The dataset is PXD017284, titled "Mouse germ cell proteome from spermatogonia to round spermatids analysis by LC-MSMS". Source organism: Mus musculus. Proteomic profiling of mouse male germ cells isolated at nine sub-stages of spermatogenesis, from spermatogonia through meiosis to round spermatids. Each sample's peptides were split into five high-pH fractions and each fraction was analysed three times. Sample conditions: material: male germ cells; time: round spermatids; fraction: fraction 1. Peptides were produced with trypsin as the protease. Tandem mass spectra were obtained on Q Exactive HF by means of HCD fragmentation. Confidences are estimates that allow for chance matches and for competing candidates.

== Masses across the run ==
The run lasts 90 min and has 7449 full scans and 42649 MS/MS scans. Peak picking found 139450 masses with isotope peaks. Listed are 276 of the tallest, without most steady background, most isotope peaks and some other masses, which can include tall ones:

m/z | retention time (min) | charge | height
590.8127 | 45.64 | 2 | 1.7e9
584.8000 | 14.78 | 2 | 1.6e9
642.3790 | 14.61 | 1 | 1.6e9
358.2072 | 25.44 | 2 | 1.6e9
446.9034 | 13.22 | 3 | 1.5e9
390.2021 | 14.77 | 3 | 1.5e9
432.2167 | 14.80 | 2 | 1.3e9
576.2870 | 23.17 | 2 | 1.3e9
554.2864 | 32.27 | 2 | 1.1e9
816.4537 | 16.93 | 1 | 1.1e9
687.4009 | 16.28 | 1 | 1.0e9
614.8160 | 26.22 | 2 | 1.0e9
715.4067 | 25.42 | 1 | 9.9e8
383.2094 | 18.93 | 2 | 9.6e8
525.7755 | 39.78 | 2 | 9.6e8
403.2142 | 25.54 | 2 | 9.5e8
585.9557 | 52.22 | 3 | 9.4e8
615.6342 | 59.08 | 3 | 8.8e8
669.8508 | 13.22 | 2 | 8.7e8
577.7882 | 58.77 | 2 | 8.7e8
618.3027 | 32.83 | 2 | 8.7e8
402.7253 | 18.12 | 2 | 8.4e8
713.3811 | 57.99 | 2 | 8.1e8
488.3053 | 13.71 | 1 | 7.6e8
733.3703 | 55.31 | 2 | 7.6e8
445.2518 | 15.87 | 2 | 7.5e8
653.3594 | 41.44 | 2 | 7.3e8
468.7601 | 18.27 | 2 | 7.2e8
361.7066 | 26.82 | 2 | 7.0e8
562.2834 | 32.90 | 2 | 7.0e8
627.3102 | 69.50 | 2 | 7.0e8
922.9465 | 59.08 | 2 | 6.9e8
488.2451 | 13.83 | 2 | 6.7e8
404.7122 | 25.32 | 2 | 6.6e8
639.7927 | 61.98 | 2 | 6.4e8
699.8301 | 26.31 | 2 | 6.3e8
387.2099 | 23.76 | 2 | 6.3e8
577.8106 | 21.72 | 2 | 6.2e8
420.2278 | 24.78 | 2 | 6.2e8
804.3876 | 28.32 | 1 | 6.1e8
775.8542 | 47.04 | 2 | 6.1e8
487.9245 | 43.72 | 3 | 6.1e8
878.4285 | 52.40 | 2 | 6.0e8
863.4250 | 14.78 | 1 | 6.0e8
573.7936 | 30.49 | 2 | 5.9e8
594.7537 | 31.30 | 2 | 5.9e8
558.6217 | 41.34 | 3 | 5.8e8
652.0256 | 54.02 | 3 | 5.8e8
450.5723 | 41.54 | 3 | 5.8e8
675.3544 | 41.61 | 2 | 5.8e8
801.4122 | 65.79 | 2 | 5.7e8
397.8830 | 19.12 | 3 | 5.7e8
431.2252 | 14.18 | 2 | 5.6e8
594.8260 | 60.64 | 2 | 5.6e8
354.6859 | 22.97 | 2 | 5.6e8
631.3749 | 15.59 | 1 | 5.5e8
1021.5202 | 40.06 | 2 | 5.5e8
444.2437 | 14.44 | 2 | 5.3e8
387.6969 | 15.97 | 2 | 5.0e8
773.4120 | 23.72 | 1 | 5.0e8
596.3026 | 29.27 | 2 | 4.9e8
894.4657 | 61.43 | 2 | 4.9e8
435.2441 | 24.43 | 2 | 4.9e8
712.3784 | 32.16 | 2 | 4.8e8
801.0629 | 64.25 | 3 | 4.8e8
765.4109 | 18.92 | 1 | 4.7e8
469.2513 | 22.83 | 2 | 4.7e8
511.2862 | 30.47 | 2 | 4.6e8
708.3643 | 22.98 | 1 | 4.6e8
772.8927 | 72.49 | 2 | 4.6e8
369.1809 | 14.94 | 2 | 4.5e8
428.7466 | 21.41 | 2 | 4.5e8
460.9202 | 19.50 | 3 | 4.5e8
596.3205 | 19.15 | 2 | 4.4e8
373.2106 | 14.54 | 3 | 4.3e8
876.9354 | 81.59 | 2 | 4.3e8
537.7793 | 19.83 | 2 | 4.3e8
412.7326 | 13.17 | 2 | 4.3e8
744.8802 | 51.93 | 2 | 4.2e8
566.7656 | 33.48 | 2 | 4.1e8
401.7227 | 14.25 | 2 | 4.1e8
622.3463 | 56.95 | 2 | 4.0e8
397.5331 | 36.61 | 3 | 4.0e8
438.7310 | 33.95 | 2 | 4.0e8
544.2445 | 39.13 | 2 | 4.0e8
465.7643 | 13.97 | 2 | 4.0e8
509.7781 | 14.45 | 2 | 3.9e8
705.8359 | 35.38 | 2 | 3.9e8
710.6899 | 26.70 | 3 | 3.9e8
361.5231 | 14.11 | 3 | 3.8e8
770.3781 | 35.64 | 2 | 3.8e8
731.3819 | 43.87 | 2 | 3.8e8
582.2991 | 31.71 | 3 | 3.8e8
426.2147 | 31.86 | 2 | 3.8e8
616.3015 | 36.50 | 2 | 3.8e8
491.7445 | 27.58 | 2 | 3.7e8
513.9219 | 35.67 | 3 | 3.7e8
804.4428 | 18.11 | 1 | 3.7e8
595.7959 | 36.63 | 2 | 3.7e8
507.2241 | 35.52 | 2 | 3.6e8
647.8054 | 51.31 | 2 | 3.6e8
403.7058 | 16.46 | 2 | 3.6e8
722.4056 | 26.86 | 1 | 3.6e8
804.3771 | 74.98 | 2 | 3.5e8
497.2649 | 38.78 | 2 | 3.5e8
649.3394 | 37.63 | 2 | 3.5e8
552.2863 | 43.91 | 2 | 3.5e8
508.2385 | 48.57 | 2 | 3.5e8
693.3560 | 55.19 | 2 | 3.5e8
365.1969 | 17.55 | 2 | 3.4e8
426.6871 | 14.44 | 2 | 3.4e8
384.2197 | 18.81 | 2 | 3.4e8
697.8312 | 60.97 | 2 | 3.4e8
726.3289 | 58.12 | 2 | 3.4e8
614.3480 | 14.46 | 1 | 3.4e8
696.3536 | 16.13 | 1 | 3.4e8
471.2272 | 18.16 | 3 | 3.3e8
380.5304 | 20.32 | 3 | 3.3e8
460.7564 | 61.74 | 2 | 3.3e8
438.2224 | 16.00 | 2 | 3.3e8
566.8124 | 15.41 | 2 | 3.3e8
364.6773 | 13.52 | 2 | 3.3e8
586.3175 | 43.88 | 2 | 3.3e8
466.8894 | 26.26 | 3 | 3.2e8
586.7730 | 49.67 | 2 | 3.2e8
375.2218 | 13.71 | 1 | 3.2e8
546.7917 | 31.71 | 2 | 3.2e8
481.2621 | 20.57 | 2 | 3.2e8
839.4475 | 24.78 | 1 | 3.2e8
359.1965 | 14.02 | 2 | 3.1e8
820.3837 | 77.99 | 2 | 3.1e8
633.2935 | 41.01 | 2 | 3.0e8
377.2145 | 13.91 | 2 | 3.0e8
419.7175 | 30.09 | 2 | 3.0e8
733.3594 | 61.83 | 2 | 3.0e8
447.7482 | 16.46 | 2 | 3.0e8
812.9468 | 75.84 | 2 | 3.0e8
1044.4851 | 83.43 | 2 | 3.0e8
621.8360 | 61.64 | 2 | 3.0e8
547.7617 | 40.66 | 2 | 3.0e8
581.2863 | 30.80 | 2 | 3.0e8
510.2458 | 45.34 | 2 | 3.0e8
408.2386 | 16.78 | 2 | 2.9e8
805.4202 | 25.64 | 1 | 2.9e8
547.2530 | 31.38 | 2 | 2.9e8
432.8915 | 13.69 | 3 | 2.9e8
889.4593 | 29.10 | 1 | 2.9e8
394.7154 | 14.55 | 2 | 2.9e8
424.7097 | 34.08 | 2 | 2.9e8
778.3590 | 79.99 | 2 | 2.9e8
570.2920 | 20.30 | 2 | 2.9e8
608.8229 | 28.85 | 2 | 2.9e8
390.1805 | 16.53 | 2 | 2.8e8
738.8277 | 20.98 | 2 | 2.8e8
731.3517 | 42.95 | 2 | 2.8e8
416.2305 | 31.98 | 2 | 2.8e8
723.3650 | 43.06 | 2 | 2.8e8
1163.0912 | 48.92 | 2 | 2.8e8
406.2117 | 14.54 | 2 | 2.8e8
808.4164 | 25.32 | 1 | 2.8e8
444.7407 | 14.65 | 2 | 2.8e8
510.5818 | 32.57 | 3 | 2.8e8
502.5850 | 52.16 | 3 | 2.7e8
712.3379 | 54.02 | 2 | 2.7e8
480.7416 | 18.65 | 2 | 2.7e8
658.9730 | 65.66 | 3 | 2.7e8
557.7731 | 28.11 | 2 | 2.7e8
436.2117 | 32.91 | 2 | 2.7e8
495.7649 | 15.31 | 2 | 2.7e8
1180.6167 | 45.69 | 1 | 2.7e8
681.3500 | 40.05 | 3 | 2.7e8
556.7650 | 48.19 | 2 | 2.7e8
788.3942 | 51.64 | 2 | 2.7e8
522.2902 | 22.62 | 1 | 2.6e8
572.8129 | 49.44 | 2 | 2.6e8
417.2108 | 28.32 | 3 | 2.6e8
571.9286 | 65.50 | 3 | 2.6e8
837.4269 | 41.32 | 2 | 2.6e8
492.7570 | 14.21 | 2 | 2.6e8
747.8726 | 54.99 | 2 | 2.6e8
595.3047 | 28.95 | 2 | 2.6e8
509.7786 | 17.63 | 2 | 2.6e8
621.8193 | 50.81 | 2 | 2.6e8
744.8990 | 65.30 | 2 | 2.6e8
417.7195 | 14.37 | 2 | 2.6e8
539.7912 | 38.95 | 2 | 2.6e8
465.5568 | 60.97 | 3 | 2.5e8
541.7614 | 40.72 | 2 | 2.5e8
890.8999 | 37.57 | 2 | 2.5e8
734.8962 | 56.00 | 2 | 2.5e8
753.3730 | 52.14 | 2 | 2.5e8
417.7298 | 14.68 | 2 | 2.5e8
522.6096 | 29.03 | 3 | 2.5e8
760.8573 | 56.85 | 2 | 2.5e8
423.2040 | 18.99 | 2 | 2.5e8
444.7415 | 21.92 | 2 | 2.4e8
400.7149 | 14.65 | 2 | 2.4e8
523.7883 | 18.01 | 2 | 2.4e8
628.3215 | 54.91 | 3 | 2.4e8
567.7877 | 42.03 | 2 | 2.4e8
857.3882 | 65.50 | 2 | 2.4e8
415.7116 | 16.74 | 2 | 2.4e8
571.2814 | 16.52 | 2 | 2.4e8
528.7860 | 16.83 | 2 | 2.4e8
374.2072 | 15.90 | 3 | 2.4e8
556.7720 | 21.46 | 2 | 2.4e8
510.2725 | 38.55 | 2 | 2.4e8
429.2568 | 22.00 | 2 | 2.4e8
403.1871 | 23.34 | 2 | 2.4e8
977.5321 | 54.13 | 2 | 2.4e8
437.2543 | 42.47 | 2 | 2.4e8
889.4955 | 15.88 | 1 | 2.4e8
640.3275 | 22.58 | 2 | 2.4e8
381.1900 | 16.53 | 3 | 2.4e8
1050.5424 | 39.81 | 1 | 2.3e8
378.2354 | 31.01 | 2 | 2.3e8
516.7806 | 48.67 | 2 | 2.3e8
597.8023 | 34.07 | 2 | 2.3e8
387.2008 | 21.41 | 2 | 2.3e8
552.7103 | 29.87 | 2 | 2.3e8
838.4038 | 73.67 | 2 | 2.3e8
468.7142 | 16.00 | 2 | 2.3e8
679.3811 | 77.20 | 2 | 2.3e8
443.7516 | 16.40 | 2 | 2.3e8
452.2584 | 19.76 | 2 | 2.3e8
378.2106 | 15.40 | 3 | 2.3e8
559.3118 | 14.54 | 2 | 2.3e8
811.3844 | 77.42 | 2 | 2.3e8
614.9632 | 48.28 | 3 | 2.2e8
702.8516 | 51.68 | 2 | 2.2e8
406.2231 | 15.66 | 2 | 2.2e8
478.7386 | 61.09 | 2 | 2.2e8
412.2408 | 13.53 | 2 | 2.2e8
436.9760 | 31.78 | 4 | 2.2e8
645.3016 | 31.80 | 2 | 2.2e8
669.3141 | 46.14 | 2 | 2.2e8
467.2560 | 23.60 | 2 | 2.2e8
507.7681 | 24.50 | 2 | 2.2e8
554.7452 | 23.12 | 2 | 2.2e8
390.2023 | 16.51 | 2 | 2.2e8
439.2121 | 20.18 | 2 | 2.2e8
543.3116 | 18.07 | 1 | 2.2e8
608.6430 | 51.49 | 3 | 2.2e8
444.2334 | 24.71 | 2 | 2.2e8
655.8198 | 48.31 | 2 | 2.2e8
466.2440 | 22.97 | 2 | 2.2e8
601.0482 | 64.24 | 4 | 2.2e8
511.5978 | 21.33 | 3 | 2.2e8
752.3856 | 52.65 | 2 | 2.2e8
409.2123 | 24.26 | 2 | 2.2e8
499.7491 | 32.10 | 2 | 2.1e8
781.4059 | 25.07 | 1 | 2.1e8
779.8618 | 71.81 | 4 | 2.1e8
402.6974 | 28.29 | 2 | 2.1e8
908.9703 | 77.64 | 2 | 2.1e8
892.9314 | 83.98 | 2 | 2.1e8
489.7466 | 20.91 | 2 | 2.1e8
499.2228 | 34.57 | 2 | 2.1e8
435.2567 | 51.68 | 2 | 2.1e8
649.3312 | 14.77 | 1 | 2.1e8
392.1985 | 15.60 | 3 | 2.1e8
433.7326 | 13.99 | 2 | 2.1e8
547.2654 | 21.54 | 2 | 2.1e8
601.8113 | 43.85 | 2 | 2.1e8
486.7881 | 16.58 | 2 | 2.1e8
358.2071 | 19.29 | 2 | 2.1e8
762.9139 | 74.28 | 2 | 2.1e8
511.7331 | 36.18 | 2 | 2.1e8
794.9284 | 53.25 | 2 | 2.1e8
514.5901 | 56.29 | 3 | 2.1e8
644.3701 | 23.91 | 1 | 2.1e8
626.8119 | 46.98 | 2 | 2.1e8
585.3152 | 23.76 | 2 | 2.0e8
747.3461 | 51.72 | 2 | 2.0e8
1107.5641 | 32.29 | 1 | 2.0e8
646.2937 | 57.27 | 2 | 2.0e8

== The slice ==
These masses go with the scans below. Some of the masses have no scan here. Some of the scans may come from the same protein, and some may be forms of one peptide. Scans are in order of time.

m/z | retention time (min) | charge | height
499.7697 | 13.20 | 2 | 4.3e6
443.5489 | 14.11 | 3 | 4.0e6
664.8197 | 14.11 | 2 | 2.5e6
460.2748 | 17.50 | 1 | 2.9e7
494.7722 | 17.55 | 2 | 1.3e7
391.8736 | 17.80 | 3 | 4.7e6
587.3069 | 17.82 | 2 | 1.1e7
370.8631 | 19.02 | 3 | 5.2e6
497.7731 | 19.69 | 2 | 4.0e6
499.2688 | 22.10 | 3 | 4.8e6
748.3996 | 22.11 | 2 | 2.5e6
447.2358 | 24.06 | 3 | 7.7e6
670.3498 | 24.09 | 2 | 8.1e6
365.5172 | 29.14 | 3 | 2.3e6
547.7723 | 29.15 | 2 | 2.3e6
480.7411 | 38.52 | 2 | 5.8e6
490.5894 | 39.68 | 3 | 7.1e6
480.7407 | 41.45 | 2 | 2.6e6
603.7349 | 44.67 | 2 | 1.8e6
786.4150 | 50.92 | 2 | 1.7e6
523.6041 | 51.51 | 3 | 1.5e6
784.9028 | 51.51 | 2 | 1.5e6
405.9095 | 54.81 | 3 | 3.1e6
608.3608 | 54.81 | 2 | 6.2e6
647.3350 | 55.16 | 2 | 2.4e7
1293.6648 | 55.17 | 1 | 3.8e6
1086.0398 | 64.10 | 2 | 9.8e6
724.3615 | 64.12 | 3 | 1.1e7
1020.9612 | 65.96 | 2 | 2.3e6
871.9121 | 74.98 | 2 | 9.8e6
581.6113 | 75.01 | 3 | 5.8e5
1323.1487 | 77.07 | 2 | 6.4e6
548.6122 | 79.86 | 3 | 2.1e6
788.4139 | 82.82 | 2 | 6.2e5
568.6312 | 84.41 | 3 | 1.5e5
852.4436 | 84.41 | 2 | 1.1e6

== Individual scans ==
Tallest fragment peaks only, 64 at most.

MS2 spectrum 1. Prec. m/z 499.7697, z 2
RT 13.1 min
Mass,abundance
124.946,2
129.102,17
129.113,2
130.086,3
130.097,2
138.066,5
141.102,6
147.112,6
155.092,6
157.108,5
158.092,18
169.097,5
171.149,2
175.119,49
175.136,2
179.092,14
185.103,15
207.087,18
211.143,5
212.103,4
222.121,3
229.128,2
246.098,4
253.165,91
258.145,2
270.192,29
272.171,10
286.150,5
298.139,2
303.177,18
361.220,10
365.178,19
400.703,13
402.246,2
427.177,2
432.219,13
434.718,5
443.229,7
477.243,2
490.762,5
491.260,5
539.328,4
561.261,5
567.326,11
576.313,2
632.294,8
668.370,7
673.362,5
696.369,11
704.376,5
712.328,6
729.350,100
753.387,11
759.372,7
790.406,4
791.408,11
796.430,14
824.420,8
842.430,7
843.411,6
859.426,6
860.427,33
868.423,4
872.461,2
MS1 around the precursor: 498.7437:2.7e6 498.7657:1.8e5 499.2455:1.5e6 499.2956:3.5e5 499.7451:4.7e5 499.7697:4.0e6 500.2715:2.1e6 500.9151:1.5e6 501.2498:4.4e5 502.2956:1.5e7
Marked peaks:
y1+: 175.119
y3+: 303.177
y4+: 432.219
y5+: 561.261
y6+: 632.294
y7+: 729.350
y7++: 365.178
y8++: 443.229
b2+: 270.192
b5+: 567.326
b6+: 696.369
b7+: 753.387
b8+: 824.420
y1-H2O+: 157.108
y1-NH3+: 158.092
y2-NH3+: 229.128
y3-NH3+: 286.150
y7-NH3+: 712.328
y8-NH3+: 868.423
y8-NH3++: 434.718
b2-NH3+: 253.165
a5+: 539.328
a6+: 668.370
a8+: 796.430
precursor-H2O++: 490.762
precursor-NH3++: 491.260
int(PA-CO): 141.102
int(PA): 169.097
int(PAE): 298.139
imm R: 129.113
Hits:
1) IRPAEEGAR (almost certain, 99%)
Source protein: Kinesin-like protein KIF15 (Kif15, Q6P9L6)

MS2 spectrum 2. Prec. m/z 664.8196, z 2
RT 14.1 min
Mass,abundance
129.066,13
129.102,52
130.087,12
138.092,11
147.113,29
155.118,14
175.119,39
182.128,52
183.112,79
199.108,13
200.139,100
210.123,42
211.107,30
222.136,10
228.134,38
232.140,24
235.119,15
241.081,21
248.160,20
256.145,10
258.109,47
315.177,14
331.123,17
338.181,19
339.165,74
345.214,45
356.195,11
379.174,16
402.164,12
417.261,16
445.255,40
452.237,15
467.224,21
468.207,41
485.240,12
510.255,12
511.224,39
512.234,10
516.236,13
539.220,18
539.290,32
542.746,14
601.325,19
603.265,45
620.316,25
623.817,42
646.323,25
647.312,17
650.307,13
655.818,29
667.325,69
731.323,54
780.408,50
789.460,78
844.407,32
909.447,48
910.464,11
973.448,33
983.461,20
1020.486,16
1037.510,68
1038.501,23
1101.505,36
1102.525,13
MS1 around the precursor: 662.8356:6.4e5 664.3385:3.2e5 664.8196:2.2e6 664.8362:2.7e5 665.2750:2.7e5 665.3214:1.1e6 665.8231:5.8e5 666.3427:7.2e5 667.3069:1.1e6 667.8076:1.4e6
Marked peaks:
y1+: 175.119
y2+: 232.140
y3+: 379.174
y4+: 516.236
y5+: 603.265
y6+: 731.323
y7+: 844.407
y8+: 973.448
y9+: 1101.505
b2+: 228.134
b3+: 356.195
b4+: 485.240
y3-CH4SO+: 315.177
y4-CH4SO+: 452.237
y6-CH4SO+: 667.325
y7-CH4SO+: 780.408
y8-CH4SO+: 909.447
y9-CH4SO+: 1037.510
y9-NH3++: 542.746
b2-H2O+: 210.123
b2-NH3+: 211.107
b3-H2O+: 338.181
b3-NH3+: 339.165
b4-H2O+: 467.224
b4-NH3+: 468.207
a2+: 200.139
precursor-H2O++: 655.818
Hits:
1) QVQEIQSHM[Oxidation]GR (almost certain, 99%)
Source protein: Golgi SNAP receptor complex member 2 (Gosr2, O35166)

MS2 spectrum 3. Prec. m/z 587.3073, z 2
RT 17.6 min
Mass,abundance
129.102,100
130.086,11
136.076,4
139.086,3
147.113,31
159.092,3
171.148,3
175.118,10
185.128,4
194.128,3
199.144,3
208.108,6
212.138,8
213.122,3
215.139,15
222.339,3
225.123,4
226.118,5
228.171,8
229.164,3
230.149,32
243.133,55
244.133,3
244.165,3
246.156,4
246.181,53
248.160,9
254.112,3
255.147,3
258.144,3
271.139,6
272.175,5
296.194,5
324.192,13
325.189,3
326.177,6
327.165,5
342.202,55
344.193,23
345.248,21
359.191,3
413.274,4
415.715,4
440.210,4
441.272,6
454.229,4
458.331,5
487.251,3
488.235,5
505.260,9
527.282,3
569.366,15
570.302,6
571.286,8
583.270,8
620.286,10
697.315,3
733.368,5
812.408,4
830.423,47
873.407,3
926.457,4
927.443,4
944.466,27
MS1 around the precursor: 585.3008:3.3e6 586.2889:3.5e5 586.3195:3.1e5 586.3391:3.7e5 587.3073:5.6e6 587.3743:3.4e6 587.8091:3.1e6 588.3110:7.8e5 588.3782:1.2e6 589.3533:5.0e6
Marked peaks:
y1+: 147.113
y2+: 248.160
y4+: 505.260
y5+: 620.286
y6+: 733.368
y7+: 830.423
y7++: 415.715
y8+: 944.466
b2+: 230.149
b3+: 344.193
b8+: 926.457
y1-H2O+: 129.102
y1-NH3+: 130.086
y3-H2O+: 359.191
y4-H2O+: 487.251
y4-NH3+: 488.235
y7-H2O+: 812.408
y8-NH3+: 927.443
b2-H2O+: 212.138
b2-NH3+: 213.122
b3-NH3+: 327.165
int(NPL): 325.189
int(NPLD): 440.210
int(PLDQ): 454.229
int(PLDQE): 583.270
Hits:
1) TKNPLDQETK (almost certain, 99%)
Source protein: Intraflagellar transport protein 140 homolog (Ift140, E9PY46)

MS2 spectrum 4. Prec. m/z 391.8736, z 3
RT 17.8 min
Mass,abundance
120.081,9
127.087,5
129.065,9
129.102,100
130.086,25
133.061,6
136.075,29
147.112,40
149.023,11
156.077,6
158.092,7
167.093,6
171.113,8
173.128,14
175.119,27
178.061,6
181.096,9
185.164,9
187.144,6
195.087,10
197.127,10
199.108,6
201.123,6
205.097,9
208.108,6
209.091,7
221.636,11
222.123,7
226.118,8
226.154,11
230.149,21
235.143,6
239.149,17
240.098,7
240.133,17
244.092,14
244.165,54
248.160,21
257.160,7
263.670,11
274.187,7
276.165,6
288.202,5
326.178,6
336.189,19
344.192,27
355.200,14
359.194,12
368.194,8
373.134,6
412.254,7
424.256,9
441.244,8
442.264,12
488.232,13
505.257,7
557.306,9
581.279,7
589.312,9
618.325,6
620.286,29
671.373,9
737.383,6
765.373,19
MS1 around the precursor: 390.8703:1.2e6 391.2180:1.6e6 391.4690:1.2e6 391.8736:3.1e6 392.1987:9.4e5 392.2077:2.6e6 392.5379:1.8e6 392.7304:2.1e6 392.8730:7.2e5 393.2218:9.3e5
The same neutral mass as scan 3, at another charge and at about the same time. The peaks in common include scan 3's b2+, b3+, y1+, y2+, y4+ and y5+.
Marked peaks:
y1+: 147.112
y2+: 248.160
y4+: 505.257
y5+: 620.286
b2+: 230.149
b3+: 344.192
b4+: 441.244
y1-H2O+: 129.102
y1-NH3+: 130.086
y3-H2O+: 359.194
y4-NH3+: 488.232
b3-H2O+: 326.178
int(DQE): 373.134
Hits:
1) TKNPLDQETK (almost certain, 99%)
Source protein: Intraflagellar transport protein 140 homolog (Ift140, E9PY46)

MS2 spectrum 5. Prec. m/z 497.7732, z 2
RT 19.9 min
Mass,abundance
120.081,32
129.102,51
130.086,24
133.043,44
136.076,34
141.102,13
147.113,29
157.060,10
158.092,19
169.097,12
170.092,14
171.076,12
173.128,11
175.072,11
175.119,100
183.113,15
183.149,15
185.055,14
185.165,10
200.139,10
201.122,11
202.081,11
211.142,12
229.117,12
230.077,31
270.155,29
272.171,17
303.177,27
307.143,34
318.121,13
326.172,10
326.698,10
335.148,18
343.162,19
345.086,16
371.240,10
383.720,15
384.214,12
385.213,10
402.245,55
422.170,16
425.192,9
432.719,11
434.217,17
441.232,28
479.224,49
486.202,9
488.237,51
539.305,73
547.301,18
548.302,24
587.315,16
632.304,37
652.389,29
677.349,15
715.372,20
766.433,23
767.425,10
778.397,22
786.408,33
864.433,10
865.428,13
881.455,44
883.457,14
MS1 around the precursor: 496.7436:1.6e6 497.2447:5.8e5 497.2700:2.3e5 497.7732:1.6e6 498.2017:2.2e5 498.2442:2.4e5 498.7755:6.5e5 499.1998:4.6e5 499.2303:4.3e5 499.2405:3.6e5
Marked peaks:
y1+: 175.119
y2+: 303.177
y3+: 402.245
y4+: 539.305
y4++: 270.155
y5+: 652.389
y5++: 326.698
y6+: 766.433
y6++: 383.720
y7+: 881.455
y7++: 441.232
b2+: 229.117
b3+: 343.162
y1-NH3+: 158.092
y7-NH3+: 864.433
y7-NH3++: 432.719
a2+: 201.122
Hits:
1) LN[Deamidated]NLHVQR (almost certain, 99%)
Source protein: Glucose-induced degradation protein 8 homolog (Gid8, Q9D7M1)

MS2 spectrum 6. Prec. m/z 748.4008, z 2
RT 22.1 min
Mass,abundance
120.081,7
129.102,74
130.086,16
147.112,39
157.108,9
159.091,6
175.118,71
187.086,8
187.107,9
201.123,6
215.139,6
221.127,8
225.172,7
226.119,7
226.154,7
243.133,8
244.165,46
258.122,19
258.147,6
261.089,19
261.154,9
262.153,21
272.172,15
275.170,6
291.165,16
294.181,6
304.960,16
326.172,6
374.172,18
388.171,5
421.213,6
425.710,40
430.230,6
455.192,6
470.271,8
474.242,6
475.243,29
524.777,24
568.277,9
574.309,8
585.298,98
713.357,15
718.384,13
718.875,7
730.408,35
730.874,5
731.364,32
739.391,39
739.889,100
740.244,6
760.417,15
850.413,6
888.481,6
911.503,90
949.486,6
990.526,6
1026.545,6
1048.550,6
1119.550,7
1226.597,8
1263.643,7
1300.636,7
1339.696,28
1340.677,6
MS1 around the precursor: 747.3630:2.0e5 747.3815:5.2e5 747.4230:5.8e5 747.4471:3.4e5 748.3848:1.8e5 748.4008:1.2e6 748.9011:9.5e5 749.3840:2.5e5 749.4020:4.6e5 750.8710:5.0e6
Marked peaks:
y1+: 175.118
y2+: 262.153
y9+: 911.503
y12+: 1226.597
y13+: 1339.696
b4+: 470.271
b5+: 585.298
b7+: 713.357
b8+: 850.413
b8++: 425.710
b9+: 949.486
b9++: 475.243
b10+: 1048.550
b10++: 524.777
b11++: 574.309
y1-H2O+: 157.108
b5-NH3+: 568.277
precursor-H2O++: 739.391
precursor-NH3++: 739.889
int(VS): 187.107
Hits:
1) RLAEDGAHVVVSSR (almost certain, 99%)
Source protein: Dehydrogenase/reductase SDR family member 4 (Dhrs4, Q99LB2)

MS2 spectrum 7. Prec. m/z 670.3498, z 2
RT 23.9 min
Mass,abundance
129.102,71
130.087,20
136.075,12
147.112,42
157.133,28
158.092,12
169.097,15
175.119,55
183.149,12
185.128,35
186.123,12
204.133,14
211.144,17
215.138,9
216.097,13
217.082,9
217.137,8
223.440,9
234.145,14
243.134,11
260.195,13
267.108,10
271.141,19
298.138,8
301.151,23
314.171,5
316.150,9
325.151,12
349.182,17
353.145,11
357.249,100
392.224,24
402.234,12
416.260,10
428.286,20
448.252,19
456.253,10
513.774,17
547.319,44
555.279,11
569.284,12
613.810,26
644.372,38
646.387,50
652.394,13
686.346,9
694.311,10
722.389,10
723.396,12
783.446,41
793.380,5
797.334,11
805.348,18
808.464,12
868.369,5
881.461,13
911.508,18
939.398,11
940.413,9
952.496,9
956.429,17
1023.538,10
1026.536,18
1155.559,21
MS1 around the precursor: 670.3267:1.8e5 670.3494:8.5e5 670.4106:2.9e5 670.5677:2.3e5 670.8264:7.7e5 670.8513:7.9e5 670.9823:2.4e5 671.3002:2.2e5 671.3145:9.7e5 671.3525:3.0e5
Relative to scan 6, the neutral mass is about 156.10 Da lighter. The peaks in common include scan 6's y1+ and y9+. Shifted by that mass: scan 6's b4+ to 314.171 (b3+ here), b8+ to 694.311 (b7+ here), b9+ to 793.380 (b8+ here).
Marked peaks:
y1+: 175.119
y3+: 349.182
y4+: 448.252
y5+: 547.319
y6+: 646.387
y7+: 783.446
y7++: 392.224
y9+: 911.508
y9++: 456.253
y10+: 1026.536
y10++: 513.774
y11+: 1155.559
y12++: 613.810
b2+: 185.128
b3+: 314.171
b7+: 694.311
b8+: 793.380
y1-NH3+: 158.092
y11-H2O++: 569.284
a2+: 157.133
Hits:
1) LAEDGAHVVVSSR (almost certain, 99%)
Source protein: Dehydrogenase/reductase SDR family member 4 (Dhrs4, Q99LB2)

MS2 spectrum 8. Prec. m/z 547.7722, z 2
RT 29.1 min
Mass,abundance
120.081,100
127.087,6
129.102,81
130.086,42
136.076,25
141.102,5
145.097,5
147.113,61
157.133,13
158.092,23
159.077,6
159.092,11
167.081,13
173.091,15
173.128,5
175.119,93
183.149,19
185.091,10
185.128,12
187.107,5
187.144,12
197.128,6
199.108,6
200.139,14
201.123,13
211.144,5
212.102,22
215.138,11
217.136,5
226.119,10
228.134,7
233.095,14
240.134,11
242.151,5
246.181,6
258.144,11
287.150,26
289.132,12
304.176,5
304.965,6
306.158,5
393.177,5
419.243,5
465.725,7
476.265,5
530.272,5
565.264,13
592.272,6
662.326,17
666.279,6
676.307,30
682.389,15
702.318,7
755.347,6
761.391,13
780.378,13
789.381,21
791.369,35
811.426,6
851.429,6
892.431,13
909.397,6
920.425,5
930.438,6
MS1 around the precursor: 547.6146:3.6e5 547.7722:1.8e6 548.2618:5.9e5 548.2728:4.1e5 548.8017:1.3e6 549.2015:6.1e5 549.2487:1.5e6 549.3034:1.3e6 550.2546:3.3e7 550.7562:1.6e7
Marked peaks:
y1+: 175.119
y2+: 306.158
y3+: 419.243
y5+: 662.326
y6+: 791.369
b2+: 304.176
b5+: 676.307
b6+: 789.381
b7+: 920.425
y1-NH3+: 158.092
y2-NH3+: 289.132
y4-NH3+: 530.272
y7-NH3+: 930.438
y7-NH3++: 465.725
b2-NH3+: 287.150
a6+: 761.391
a7+: 892.431
imm F: 120.081
Hits:
1) FREDQIMR (almost certain, 99%)
Source protein: Kinesin-like protein KIF15 (Kif15, Q6P9L6)

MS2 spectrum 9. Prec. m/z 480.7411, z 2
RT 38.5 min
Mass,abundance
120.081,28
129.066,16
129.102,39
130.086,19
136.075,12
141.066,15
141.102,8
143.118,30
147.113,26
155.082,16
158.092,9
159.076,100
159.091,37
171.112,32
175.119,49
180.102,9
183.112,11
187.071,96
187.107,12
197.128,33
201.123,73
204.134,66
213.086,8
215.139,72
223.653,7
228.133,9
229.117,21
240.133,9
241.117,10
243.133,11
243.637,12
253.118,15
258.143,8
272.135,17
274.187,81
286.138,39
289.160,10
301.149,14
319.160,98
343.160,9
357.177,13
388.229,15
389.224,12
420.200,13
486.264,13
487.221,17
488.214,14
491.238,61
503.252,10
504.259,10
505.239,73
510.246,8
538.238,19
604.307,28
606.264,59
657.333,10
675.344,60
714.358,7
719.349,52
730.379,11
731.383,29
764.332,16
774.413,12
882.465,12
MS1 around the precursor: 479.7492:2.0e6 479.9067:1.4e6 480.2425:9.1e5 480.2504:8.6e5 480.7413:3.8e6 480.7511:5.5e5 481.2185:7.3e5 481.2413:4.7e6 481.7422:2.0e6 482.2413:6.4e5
Marked peaks:
y1+: 147.113
y2+: 204.134
y3+: 319.160
y4+: 505.239
y5+: 604.307
y6+: 675.344
y7+: 774.413
b2+: 187.071
b3+: 286.138
b4+: 357.177
y1-H2O+: 129.102
y1-NH3+: 130.086
y2-NH3+: 187.107
y3-H2O+: 301.149
y4-NH3+: 488.214
a2+: 159.076
a3+: 258.143
imm W: 159.091
Hits:
1) DAVAVWN[Deamidated]GK (almost certain, 99%)
Source protein: Intraflagellar transport protein 140 homolog (Ift140, E9PY46)

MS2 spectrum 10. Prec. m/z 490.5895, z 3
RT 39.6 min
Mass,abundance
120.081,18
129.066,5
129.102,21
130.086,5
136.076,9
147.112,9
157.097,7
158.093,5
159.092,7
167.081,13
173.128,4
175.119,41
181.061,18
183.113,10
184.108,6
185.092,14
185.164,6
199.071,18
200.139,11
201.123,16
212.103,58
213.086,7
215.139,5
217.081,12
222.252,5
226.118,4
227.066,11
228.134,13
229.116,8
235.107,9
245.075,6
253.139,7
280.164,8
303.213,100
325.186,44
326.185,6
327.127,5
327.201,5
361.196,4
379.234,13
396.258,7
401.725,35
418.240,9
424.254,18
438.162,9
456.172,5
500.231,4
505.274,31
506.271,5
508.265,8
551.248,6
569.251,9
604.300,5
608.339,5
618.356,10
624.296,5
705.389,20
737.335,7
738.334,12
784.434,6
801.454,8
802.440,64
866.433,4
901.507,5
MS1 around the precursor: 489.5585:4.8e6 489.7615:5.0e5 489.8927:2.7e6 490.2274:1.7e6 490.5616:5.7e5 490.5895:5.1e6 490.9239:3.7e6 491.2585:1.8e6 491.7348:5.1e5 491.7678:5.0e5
Marked peaks: none
Hits: none found

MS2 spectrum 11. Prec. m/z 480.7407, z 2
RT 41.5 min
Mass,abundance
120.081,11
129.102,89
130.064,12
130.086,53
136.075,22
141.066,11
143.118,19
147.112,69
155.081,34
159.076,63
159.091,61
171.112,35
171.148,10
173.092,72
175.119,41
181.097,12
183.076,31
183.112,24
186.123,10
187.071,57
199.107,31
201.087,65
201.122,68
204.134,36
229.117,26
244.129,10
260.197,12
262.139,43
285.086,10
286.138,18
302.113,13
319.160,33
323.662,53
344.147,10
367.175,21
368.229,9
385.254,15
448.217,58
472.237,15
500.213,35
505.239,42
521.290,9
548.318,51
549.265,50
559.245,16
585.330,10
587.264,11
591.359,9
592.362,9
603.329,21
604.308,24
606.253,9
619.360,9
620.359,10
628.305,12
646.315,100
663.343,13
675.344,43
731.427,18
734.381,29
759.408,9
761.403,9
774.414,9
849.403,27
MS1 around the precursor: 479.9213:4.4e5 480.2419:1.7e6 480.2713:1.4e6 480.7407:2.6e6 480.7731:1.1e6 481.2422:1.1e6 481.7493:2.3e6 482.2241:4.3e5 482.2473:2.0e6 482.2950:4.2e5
The same precursor as scan 9, but 3 min later. Recurring here: that scan's b3+, y1+, y2+, y3+, y4+, y5+, y6+ and y7+.
Marked peaks:
y1+: 147.112
y2+: 204.134
y3+: 319.160
y4+: 505.239
y5+: 604.308
y6+: 675.344
y7+: 774.414
b2+: 187.071
b3+: 286.138
y1-H2O+: 129.102
y1-NH3+: 130.086
y2-H2O+: 186.123
a2+: 159.076
imm W: 159.091
Hits:
1) DAVAVWN[Deamidated]GK (almost certain, 99%)
Source protein: Intraflagellar transport protein 140 homolog (Ift140, E9PY46)

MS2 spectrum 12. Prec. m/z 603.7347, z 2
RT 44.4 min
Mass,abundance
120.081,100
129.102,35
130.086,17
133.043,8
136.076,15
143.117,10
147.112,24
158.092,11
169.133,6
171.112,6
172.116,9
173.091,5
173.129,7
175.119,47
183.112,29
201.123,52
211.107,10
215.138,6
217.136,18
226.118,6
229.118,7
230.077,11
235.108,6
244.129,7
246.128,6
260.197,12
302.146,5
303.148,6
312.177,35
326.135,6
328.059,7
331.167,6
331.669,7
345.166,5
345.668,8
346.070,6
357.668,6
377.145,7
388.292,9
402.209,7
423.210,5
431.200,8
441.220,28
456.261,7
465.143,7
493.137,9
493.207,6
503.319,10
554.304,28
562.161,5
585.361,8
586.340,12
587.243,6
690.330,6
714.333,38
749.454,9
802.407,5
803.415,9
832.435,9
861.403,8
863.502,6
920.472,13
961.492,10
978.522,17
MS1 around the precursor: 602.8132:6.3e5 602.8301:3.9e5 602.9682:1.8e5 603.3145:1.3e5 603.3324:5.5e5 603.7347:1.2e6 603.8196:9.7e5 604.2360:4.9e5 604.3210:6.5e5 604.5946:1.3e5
Marked peaks:
y1+: 175.119
y2+: 312.177
y3+: 441.220
y4+: 554.304
y5+: 714.333
y5++: 357.668
y6+: 861.403
y6++: 431.200
b3+: 346.070
b4+: 493.137
y1-NH3+: 158.092
y3-H2O+: 423.210
b3-H2O+: 328.059
a4+: 465.143
imm F: 120.081
imm C(cam): 133.043
Hits:
1) C[Pyro-carbamidomethyl]SDFC[Carbamidomethyl]IEHR (more likely than not, 70%)
Source protein: Intraflagellar transport protein 140 homolog (Ift140, E9PY46), if the peptide is right

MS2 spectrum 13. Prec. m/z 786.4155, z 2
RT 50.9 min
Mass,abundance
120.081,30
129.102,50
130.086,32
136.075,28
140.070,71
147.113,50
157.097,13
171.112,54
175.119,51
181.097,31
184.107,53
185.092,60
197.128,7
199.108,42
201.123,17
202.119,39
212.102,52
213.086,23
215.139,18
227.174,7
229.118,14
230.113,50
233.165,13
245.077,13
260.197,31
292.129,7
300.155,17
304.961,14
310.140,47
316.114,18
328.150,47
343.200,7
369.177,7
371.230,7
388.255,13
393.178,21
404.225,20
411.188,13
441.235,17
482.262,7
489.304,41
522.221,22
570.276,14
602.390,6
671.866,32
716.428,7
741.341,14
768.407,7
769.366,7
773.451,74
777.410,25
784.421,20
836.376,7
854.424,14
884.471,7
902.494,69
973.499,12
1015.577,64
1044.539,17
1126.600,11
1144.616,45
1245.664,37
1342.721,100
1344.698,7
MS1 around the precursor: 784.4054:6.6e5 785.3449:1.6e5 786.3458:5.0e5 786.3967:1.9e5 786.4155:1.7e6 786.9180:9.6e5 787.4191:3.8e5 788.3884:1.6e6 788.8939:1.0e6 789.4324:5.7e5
Marked peaks:
y1+: 147.113
y2+: 260.197
y3+: 388.255
y4+: 489.304
y5+: 602.390
y6+: 716.428
y7+: 773.451
y8+: 902.494
y9+: 1015.577
y10+: 1144.616
y11+: 1245.664
y12+: 1342.721
y12++: 671.866
b2+: 230.113
y1-H2O+: 129.102
y1-NH3+: 130.086
y3-NH3+: 371.230
y10-H2O+: 1126.600
b2-H2O+: 212.102
b2-NH3+: 213.086
b3-NH3+: 310.140
b4-NH3+: 411.188
a2+: 202.119
precursor-H2O++: 777.410
int(TP-CO): 171.112
int(TP-H2O): 181.097
int(IT-H2O): 197.128
int(TP): 199.108
int(IT): 215.139
int(TPT): 300.155
int(PTE): 328.150
int(ITQ): 343.200
int(PTEL): 441.235
int(PTELE): 570.276
Hits:
1) QTPTELEGNITQIK (almost certain, 99%)
Source protein: Intraflagellar transport protein 140 homolog (Ift140, E9PY46)

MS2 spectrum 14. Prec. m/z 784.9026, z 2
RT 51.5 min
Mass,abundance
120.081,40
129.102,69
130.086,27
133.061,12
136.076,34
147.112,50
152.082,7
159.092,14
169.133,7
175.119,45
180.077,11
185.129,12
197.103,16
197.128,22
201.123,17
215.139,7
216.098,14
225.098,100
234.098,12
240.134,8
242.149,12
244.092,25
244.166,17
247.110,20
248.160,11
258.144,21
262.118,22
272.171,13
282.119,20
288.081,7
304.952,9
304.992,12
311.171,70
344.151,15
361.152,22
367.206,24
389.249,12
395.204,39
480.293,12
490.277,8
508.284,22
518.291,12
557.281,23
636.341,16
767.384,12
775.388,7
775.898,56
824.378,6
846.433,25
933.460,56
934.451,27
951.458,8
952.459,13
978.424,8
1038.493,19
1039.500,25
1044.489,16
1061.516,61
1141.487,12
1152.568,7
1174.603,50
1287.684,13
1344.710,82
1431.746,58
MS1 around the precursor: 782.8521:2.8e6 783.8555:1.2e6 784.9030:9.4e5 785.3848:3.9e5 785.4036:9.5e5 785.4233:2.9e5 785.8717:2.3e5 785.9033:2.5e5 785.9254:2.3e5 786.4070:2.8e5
Marked peaks:
y1+: 175.119
y3+: 389.249
y4+: 518.291
y6+: 775.388
y7+: 846.433
y8+: 933.460
y9+: 1061.516
y10+: 1174.603
y11+: 1287.684
y12+: 1344.710
y13+: 1431.746
b2+: 225.098
b3+: 282.119
b4+: 395.204
b5+: 508.284
b6+: 636.341
y9-NH3+: 1044.489
b5-H2O+: 490.277
a2+: 197.103
a4+: 367.206
a5+: 480.293
precursor-H2O++: 775.898
int(LT-H2O): 197.128
int(LT): 215.139
int(QS): 216.098
int(SGL-H2O): 240.134
int(LQ): 242.149
int(SGL): 258.144
Hits:
1) HSGLLQSAQEELTR (almost certain, 99%)
Source protein: Kinesin-like protein KIF15 (Kif15, Q6P9L6)

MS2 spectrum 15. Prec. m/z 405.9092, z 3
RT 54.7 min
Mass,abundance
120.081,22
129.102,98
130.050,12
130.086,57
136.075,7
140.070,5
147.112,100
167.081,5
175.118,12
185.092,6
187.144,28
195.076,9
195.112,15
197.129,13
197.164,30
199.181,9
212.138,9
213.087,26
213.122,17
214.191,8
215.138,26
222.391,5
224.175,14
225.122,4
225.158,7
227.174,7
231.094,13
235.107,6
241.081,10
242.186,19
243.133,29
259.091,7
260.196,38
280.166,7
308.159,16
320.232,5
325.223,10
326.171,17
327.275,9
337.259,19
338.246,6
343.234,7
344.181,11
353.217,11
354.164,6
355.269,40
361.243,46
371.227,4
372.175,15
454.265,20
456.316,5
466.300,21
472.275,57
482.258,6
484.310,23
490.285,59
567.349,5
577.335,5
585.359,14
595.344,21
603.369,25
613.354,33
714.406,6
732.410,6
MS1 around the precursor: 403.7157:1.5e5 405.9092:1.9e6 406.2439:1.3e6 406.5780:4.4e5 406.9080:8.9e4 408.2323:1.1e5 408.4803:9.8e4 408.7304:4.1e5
Marked peaks:
y1+: 147.112
y2+: 260.196
y3+: 361.243
y4+: 490.285
y5+: 603.369
y6+: 732.410
b2+: 242.186
b3+: 355.269
b4+: 484.310
b5+: 613.354
y1-H2O+: 129.102
y1-NH3+: 130.086
y3-H2O+: 343.234
y4-H2O+: 472.275
y5-H2O+: 585.359
y6-H2O+: 714.406
b2-H2O+: 224.175
b2-NH3+: 225.158
b3-H2O+: 337.259
b3-NH3+: 338.246
b4-H2O+: 466.300
b5-H2O+: 595.344
a2+: 214.191
a3+: 327.275
a4+: 456.316
int(TL-CO): 187.144
int(TL-H2O): 197.129
int(LI-CO): 199.181
int(TL): 215.138
int(IE-H2O): 225.122
int(LI): 227.174
int(EE-H2O): 241.081
int(IE): 243.133
int(EE): 259.091
int(LET-H2O): 326.171
int(LET): 344.181
int(IEE-H2O): 354.164
int(IEE): 372.175
Hits:
1) KLIEELETLK (almost certain, 99%)
Source protein: cAMP-responsive element modulator (Crem, P27699)

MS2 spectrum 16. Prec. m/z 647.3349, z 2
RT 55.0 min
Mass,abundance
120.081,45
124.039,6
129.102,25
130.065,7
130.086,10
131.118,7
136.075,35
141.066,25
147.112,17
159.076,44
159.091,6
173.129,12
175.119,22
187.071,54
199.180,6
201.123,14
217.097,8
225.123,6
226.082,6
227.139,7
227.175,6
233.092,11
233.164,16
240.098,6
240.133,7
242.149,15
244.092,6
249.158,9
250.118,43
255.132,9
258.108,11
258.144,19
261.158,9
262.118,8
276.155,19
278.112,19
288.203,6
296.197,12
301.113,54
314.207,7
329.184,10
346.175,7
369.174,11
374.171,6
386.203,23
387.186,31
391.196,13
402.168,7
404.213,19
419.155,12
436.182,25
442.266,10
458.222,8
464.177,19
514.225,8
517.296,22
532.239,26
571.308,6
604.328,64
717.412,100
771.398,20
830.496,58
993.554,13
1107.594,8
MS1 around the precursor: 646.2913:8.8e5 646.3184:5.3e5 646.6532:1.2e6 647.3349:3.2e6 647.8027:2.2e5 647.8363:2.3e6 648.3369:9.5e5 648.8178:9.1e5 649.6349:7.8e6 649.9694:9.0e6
Marked peaks:
y1+: 147.112
y2+: 276.155
y3+: 404.213
y4+: 517.296
y5+: 604.328
y6+: 717.412
y7+: 830.496
y8+: 993.554
y9+: 1107.594
b2+: 187.071
b3+: 301.113
b4+: 464.177
y1-H2O+: 129.102
y1-NH3+: 130.086
y2-H2O+: 258.144
y3-H2O+: 386.203
y3-NH3+: 387.186
a2+: 159.076
a4+: 436.182
int(LS-CO): 173.129
int(IL-CO): 199.180
int(LS): 201.123
int(EN-H2O): 226.082
int(IL): 227.175
int(QE-H2O): 240.098
int(LQ): 242.149
int(EN): 244.092
int(NY-CO): 250.118
int(QE): 258.108
int(NY): 278.112
int(ILS-H2O): 296.197
int(ILS): 314.207
int(SLQ): 329.184
int(NYI): 391.196
int(LSLQ): 442.266
int(SLQE): 458.222
imm Y: 136.075
Hits:
1) GENYILSLQEK (almost certain, 99%)
Source protein: Intraflagellar transport protein 140 homolog (Ift140, E9PY46)

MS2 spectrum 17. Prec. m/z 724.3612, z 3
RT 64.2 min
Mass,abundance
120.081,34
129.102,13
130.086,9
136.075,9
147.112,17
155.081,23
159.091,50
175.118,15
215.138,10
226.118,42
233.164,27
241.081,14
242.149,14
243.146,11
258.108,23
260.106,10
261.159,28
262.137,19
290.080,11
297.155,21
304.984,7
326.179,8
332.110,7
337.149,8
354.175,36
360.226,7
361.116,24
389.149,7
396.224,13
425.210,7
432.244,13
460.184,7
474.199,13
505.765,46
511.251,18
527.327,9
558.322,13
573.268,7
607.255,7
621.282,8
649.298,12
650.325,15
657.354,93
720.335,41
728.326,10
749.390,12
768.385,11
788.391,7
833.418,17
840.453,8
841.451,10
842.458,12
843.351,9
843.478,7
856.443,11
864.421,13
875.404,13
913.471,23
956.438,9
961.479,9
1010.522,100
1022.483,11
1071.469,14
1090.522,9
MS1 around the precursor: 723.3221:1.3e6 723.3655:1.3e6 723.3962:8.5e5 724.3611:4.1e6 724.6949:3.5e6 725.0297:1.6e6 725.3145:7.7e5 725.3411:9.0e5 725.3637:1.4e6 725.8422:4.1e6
Marked peaks:
y1+: 147.112
y2+: 262.137
y4+: 432.244
y6+: 657.354
y8+: 856.443
y9+: 913.471
y10+: 1010.522
y10++: 505.765
b2+: 261.159
b3+: 360.226
b5+: 649.298
b6+: 720.335
b7+: 833.418
b8+: 961.479
b9+: 1090.522
y1-H2O+: 129.102
y1-NH3+: 130.086
y7-NH3+: 768.385
b2-H2O+: 243.146
a2+: 233.164
int(PG): 155.081
int(QP): 226.118
int(LQ): 242.149
int(QE): 258.108
int(VC[Carbamidomethyl]): 260.106
int(C[Carbamidomethyl]E): 290.080
int(AQP): 297.155
int(QPQ): 354.175
int(C[Carbamidomethyl]EA): 361.116
int(VC[Carbamidomethyl]E): 389.149
int(PQAV): 396.224
int(AQPQ): 425.210
int(VC[Carbamidomethyl]EA): 460.184
int(C[Carbamidomethyl]EAL): 474.199
int(PQAVD): 511.251
imm F: 120.081
Hits:
1) LFVC[Carbamidomethyl]EALQEAPGAQPQAVDK (almost certain, 99%)
Source protein: Intraflagellar transport protein 140 homolog (Ift140, E9PY46)

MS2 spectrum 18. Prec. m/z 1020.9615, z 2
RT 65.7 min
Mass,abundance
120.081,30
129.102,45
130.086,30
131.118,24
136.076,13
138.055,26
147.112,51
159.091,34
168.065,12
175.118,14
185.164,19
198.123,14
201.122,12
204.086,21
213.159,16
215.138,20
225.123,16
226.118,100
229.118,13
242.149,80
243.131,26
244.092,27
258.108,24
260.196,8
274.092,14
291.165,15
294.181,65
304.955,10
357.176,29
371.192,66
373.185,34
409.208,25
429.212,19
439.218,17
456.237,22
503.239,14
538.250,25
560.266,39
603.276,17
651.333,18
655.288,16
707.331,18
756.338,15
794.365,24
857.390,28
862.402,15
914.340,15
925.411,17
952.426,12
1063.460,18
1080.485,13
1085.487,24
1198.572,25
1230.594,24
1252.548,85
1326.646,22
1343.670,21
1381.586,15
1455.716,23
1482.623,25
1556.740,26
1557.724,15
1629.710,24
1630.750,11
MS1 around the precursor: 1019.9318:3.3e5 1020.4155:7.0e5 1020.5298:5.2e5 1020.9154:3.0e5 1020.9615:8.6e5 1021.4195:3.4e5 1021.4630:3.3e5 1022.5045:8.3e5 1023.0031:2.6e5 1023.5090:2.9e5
Marked peaks:
y1+: 147.112
y3+: 291.165
y5+: 503.239
y6+: 560.266
y7+: 707.331
y8+: 794.365
y9+: 925.411
y12+: 1252.548
y13+: 1381.586
y14+: 1482.623
y15+: 1629.710
y1-H2O+: 129.102
y1-NH3+: 130.086
int(PQF): 373.185
int(PQFTE): 603.276
imm F: 120.081
Hits:
1) SVPQFTEPTEMSFGPDSGK (almost certain, 99%)
Source protein: Gametogenetin-binding protein 2 (Ggnbp2, Q5SV77)

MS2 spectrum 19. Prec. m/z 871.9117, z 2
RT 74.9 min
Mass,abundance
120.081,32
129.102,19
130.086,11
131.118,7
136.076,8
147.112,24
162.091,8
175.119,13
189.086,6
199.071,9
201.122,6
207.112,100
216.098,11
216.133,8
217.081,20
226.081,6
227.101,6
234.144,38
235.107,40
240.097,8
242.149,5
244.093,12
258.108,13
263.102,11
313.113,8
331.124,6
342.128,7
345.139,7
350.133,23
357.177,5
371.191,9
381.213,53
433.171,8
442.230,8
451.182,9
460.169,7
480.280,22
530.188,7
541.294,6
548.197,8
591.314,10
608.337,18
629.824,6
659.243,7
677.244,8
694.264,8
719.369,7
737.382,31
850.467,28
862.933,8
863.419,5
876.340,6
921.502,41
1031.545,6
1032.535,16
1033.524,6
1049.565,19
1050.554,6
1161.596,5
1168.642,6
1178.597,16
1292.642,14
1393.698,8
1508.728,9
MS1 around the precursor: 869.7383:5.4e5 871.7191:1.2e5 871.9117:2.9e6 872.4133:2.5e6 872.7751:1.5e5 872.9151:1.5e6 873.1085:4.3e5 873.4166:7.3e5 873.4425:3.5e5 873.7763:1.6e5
Marked peaks:
y1+: 147.112
y2+: 234.144
y3+: 381.213
y4+: 480.280
y5+: 608.337
y6+: 737.382
y7+: 850.467
y8+: 921.502
y9+: 1049.565
y10+: 1178.597
y11+: 1292.642
y12+: 1393.698
y13+: 1508.728
b2+: 235.107
b3+: 350.133
b4+: 451.182
b6+: 694.264
y1-H2O+: 129.102
y1-NH3+: 130.086
y2-H2O+: 216.133
y5-NH3+: 591.314
y6-H2O+: 719.369
y9-H2O+: 1031.545
y9-NH3+: 1032.535
b4-H2O+: 433.171
b5-NH3+: 548.197
b6-NH3+: 677.244
b8-NH3+: 876.340
a2+: 207.112
int(DT-CO): 189.086
int(DT-H2O): 199.071
int(TN): 216.098
int(DT): 217.081
int(NE-H2O): 226.081
int(EQ-H2O): 240.097
int(NE): 244.093
int(EQ): 258.108
int(FD): 263.102
int(DTN-H2O): 313.113
int(DTN): 331.124
int(TNE): 345.139
int(EQV): 357.177
int(LEQ): 371.191
int(EQAL): 442.230
int(DTNE): 460.169
imm F: 120.081
Hits:
1) SFDTNEQALEQVFSK (almost certain, 99%)
Source protein: Cold-inducible RNA-binding protein (Cirbp, P60824)

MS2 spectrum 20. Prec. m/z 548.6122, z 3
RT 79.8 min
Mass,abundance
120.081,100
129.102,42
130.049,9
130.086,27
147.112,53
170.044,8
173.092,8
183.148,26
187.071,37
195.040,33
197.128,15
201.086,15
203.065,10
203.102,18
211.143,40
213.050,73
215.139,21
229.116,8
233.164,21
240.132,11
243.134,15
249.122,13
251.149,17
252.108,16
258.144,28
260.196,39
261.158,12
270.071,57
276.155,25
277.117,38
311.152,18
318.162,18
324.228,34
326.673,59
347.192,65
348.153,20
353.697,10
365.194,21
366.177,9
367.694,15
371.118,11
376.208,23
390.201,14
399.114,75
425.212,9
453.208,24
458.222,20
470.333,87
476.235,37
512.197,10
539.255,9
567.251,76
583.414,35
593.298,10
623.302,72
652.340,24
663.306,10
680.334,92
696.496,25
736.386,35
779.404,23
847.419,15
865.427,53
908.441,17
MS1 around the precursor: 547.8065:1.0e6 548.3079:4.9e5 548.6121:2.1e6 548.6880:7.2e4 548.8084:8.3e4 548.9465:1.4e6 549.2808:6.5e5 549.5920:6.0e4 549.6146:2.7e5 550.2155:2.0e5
Marked peaks:
y1+: 147.112
y2+: 276.155
y3+: 347.192
y4+: 476.235
y5+: 623.302
y6+: 736.386
y7+: 865.427
b2+: 203.065
b4+: 453.208
b5+: 567.251
b6+: 680.334
b7+: 779.404
b7++: 390.201
b8+: 908.441
y1-H2O+: 129.102
y1-NH3+: 130.086
y2-H2O+: 258.144
y4-H2O+: 458.222
y7-H2O+: 847.419
b6-NH3+: 663.306
a4+: 425.212
a5+: 539.255
a6+: 652.340
int(EA-CO): 173.092
int(EA): 201.086
int(EL-CO): 215.139
int(DL): 229.116
int(LF-CO): 233.164
int(EL): 243.134
int(FE-CO): 249.122
int(LH): 251.149
int(HN): 252.108
int(LF): 261.158
int(FE): 277.117
int(FEA): 348.153
int(LHN): 365.194
int(DLH): 366.177
imm F: 120.081
Hits:
1) SDLHNLVELFEAEK (almost certain, 99%)
Source protein: Kinesin-like protein KIF15 (Kif15, Q6P9L6)

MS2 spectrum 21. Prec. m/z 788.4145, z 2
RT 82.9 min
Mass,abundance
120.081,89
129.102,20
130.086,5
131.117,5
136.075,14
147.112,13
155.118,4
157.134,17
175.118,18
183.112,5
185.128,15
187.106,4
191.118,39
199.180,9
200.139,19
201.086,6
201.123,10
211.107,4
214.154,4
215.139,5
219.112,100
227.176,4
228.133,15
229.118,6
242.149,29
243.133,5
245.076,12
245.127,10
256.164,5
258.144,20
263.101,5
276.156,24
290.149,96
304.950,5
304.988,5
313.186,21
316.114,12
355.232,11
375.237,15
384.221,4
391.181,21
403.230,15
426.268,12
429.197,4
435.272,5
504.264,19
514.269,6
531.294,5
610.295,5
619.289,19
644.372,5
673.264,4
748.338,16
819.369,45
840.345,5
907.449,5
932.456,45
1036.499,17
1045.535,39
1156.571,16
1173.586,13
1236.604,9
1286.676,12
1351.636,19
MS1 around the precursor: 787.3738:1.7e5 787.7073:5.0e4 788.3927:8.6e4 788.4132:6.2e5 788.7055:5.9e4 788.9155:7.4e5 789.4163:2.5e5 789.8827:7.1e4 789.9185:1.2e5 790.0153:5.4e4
Marked peaks:
y1+: 147.112
y2+: 276.156
y3+: 391.181
y4+: 504.264
y5+: 619.289
y6+: 748.338
y7+: 819.369
y8+: 932.456
y9+: 1045.535
y10+: 1173.586
y11+: 1286.676
b2+: 219.112
b3+: 290.149
b4+: 403.230
b5+: 531.294
b6+: 644.372
y1-H2O+: 129.102
y1-NH3+: 130.086
y2-H2O+: 258.144
y10-NH3+: 1156.571
b5-NH3+: 514.269
a2+: 191.118
a4+: 375.237
int(AL-CO): 157.134
int(AL): 185.128
int(LI-CO): 199.180
int(AE): 201.086
int(DL-CO): 201.123
int(LQ-CO): 214.154
int(LI): 227.176
int(DL): 229.118
int(LQ): 242.149
int(ED): 245.076
int(AAL): 256.164
int(ALQ): 313.186
int(AED): 316.114
int(LQL): 355.232
int(AALQ): 384.221
int(ALQL): 426.268
int(IAED): 429.197
imm F: 120.081
Hits:
1) FAALQLIAEDLDEK (almost certain, 99%)
Source protein: Intraflagellar transport protein 140 homolog (Ift140, E9PY46)

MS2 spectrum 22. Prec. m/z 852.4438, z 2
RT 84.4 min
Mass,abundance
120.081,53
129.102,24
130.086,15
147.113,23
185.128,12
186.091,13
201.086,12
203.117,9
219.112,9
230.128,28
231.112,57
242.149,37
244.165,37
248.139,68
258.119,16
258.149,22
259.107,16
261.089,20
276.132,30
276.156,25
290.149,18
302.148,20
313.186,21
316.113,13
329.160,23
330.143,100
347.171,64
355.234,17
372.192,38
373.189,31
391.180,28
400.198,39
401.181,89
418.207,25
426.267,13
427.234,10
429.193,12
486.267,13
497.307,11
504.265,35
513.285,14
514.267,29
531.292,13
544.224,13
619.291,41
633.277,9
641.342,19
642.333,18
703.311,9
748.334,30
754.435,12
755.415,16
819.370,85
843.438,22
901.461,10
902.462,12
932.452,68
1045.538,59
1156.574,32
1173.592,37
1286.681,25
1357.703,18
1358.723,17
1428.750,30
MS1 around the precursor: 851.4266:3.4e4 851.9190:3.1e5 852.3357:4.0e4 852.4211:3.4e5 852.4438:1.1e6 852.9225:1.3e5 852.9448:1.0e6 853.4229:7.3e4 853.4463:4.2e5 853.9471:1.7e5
Relative to scan 21, this peptide measures about 128.06 Da heavier. Shared peaks include that scan's y4+, y5+, y6+, y7+, y8+, y9+, y10+ and y11+. Moved by the same mass: scan 21's b2+ to 347.171 (b3+ here), b3+ to 418.207 (b4+ here), b4+ to 531.292 (b5+ here).
Marked peaks:
y1+: 147.113
y2+: 276.156
y3+: 391.180
y4+: 504.265
y5+: 619.291
y6+: 748.334
y7+: 819.370
y8+: 932.452
y9+: 1045.538
y10+: 1173.592
y11+: 1286.681
b2+: 276.132
b3+: 347.171
b4+: 418.207
b5+: 531.292
y1-H2O+: 129.102
y1-NH3+: 130.086
y10-NH3+: 1156.574
b2-NH3+: 259.107
b3-H2O+: 329.160
b3-NH3+: 330.143
b4-H2O+: 400.198
b4-NH3+: 401.181
b5-H2O+: 513.285
b5-NH3+: 514.267
b6-H2O+: 641.342
a2+: 248.139
precursor-H2O++: 843.438
int(AL): 185.128
int(AE): 201.086
int(FA): 219.112
int(LQ): 242.149
int(FAA): 290.149
int(ALQ): 313.186
int(AED): 316.113
int(LQL): 355.234
int(ALQL): 426.267
imm F: 120.081
Hits:
1) QFAALQLIAEDLDEK (almost certain, 99%)
Source protein: Intraflagellar transport protein 140 homolog (Ift140, E9PY46)

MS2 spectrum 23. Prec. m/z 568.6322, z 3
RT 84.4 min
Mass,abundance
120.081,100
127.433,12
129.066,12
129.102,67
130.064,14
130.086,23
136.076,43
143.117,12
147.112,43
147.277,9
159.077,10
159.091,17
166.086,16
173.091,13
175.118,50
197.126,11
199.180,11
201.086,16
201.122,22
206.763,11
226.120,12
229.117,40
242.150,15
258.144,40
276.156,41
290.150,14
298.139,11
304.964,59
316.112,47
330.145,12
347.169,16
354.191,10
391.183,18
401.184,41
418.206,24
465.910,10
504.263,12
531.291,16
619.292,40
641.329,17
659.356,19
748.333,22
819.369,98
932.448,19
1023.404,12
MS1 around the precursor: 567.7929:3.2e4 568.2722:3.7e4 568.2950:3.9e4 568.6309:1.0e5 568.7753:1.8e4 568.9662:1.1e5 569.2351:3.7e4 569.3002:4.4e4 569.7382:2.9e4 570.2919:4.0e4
The same neutral mass as scan 22, at another charge and at about the same time. Recurring here: that scan's y1+, y2+, y3+, y4+, y5+, y6+, y7+ and y8+.
Marked peaks:
y1+: 147.112
y2+: 276.156
y3+: 391.183
y4+: 504.263
y5+: 619.292
y6+: 748.333
y7+: 819.369
y8+: 932.448
b3+: 347.169
b4+: 418.206
b5+: 531.291
b6+: 659.356
y1-H2O+: 129.102
y1-NH3+: 130.086
y2-H2O+: 258.144
b3-NH3+: 330.145
b4-NH3+: 401.184
int(AE-CO): 173.091
int(AE): 201.086
int(DL-CO): 201.122
int(DL): 229.117
int(LQ): 242.150
int(FAA): 290.150
int(AED): 316.112
imm F: 120.081
Hits:
1) QFAALQLIAEDLDEK (almost certain, 99%)
Source protein: Intraflagellar transport protein 140 homolog (Ift140, E9PY46)

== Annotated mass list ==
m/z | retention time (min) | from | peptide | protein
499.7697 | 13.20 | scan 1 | IRPAEEGAR | Kif15
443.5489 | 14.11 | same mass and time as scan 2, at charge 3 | QVQEIQSHM[Oxidation]GR | Gosr2
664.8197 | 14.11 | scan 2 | QVQEIQSHM[Oxidation]GR | Gosr2
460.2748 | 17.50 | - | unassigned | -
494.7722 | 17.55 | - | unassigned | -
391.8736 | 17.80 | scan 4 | TKNPLDQETK | Ift140
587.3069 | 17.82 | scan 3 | TKNPLDQETK | Ift140
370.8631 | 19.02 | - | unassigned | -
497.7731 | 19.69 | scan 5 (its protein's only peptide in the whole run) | LN[Deamidated]NLHVQR | Gid8 (rests on one peptide)
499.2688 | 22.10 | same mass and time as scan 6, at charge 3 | RLAEDGAHVVVSSR | Dhrs4
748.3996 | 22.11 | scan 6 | RLAEDGAHVVVSSR | Dhrs4
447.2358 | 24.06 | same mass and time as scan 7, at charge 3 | LAEDGAHVVVSSR | Dhrs4
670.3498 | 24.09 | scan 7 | LAEDGAHVVVSSR | Dhrs4
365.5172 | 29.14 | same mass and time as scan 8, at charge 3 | FREDQIMR | Kif15
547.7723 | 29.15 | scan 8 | FREDQIMR | Kif15
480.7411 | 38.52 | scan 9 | DAVAVWN[Deamidated]GK | Ift140
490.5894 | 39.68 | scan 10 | unassigned | -
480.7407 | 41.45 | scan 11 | DAVAVWN[Deamidated]GK | Ift140
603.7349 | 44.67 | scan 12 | C[Pyro-carbamidomethyl]SDFC[Carbamidomethyl]IEHR (uncertain) | Ift140, if the peptide is right
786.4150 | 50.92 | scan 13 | QTPTELEGNITQIK | Ift140
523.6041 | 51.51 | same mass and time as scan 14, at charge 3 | HSGLLQSAQEELTR | Kif15
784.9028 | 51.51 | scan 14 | HSGLLQSAQEELTR | Kif15
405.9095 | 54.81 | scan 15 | KLIEELETLK | Crem
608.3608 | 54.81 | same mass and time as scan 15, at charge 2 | KLIEELETLK | Crem
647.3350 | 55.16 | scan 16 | GENYILSLQEK | Ift140
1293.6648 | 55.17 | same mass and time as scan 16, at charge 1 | GENYILSLQEK | Ift140
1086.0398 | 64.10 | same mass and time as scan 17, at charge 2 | LFVC[Carbamidomethyl]EALQEAPGAQPQAVDK | Ift140
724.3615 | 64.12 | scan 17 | LFVC[Carbamidomethyl]EALQEAPGAQPQAVDK | Ift140
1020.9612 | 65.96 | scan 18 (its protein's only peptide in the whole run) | SVPQFTEPTEMSFGPDSGK | Ggnbp2 (rests on one peptide)
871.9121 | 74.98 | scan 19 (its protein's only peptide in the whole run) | SFDTNEQALEQVFSK | Cirbp (rests on one peptide)
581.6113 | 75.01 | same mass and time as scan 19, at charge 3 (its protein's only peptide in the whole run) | SFDTNEQALEQVFSK | Cirbp (rests on one peptide)
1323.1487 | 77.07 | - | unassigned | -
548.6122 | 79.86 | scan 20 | SDLHNLVELFEAEK | Kif15
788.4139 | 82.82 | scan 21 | FAALQLIAEDLDEK | Ift140
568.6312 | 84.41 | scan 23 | QFAALQLIAEDLDEK | Ift140
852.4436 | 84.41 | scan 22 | QFAALQLIAEDLDEK | Ift140

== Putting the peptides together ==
- Scans 1, 8, 14 and 20: 4 peptides of Kinesin-like protein KIF15 (Kif15, Q6P9L6). These scans cover residues 33-41, 462-469, 897-910 and 1082-1095 of its 1387 residues.
- Scans 3, 4, 9, 11, 13, 16, 17, 21, 22 and 23: 7 peptides of Intraflagellar transport protein 140 homolog (Ift140, E9PY46). These scans cover residues 308-318, 372-385, 454-462, 660-679, 1107-1121 and 1320-1329 of its 1464 residues. Scan 12 may belong here too.
- Scans 6 and 7: 2 peptides of Dehydrogenase/reductase SDR family member 4 (Dhrs4, Q99LB2). These scans cover residues 52-65 of its 279 residues.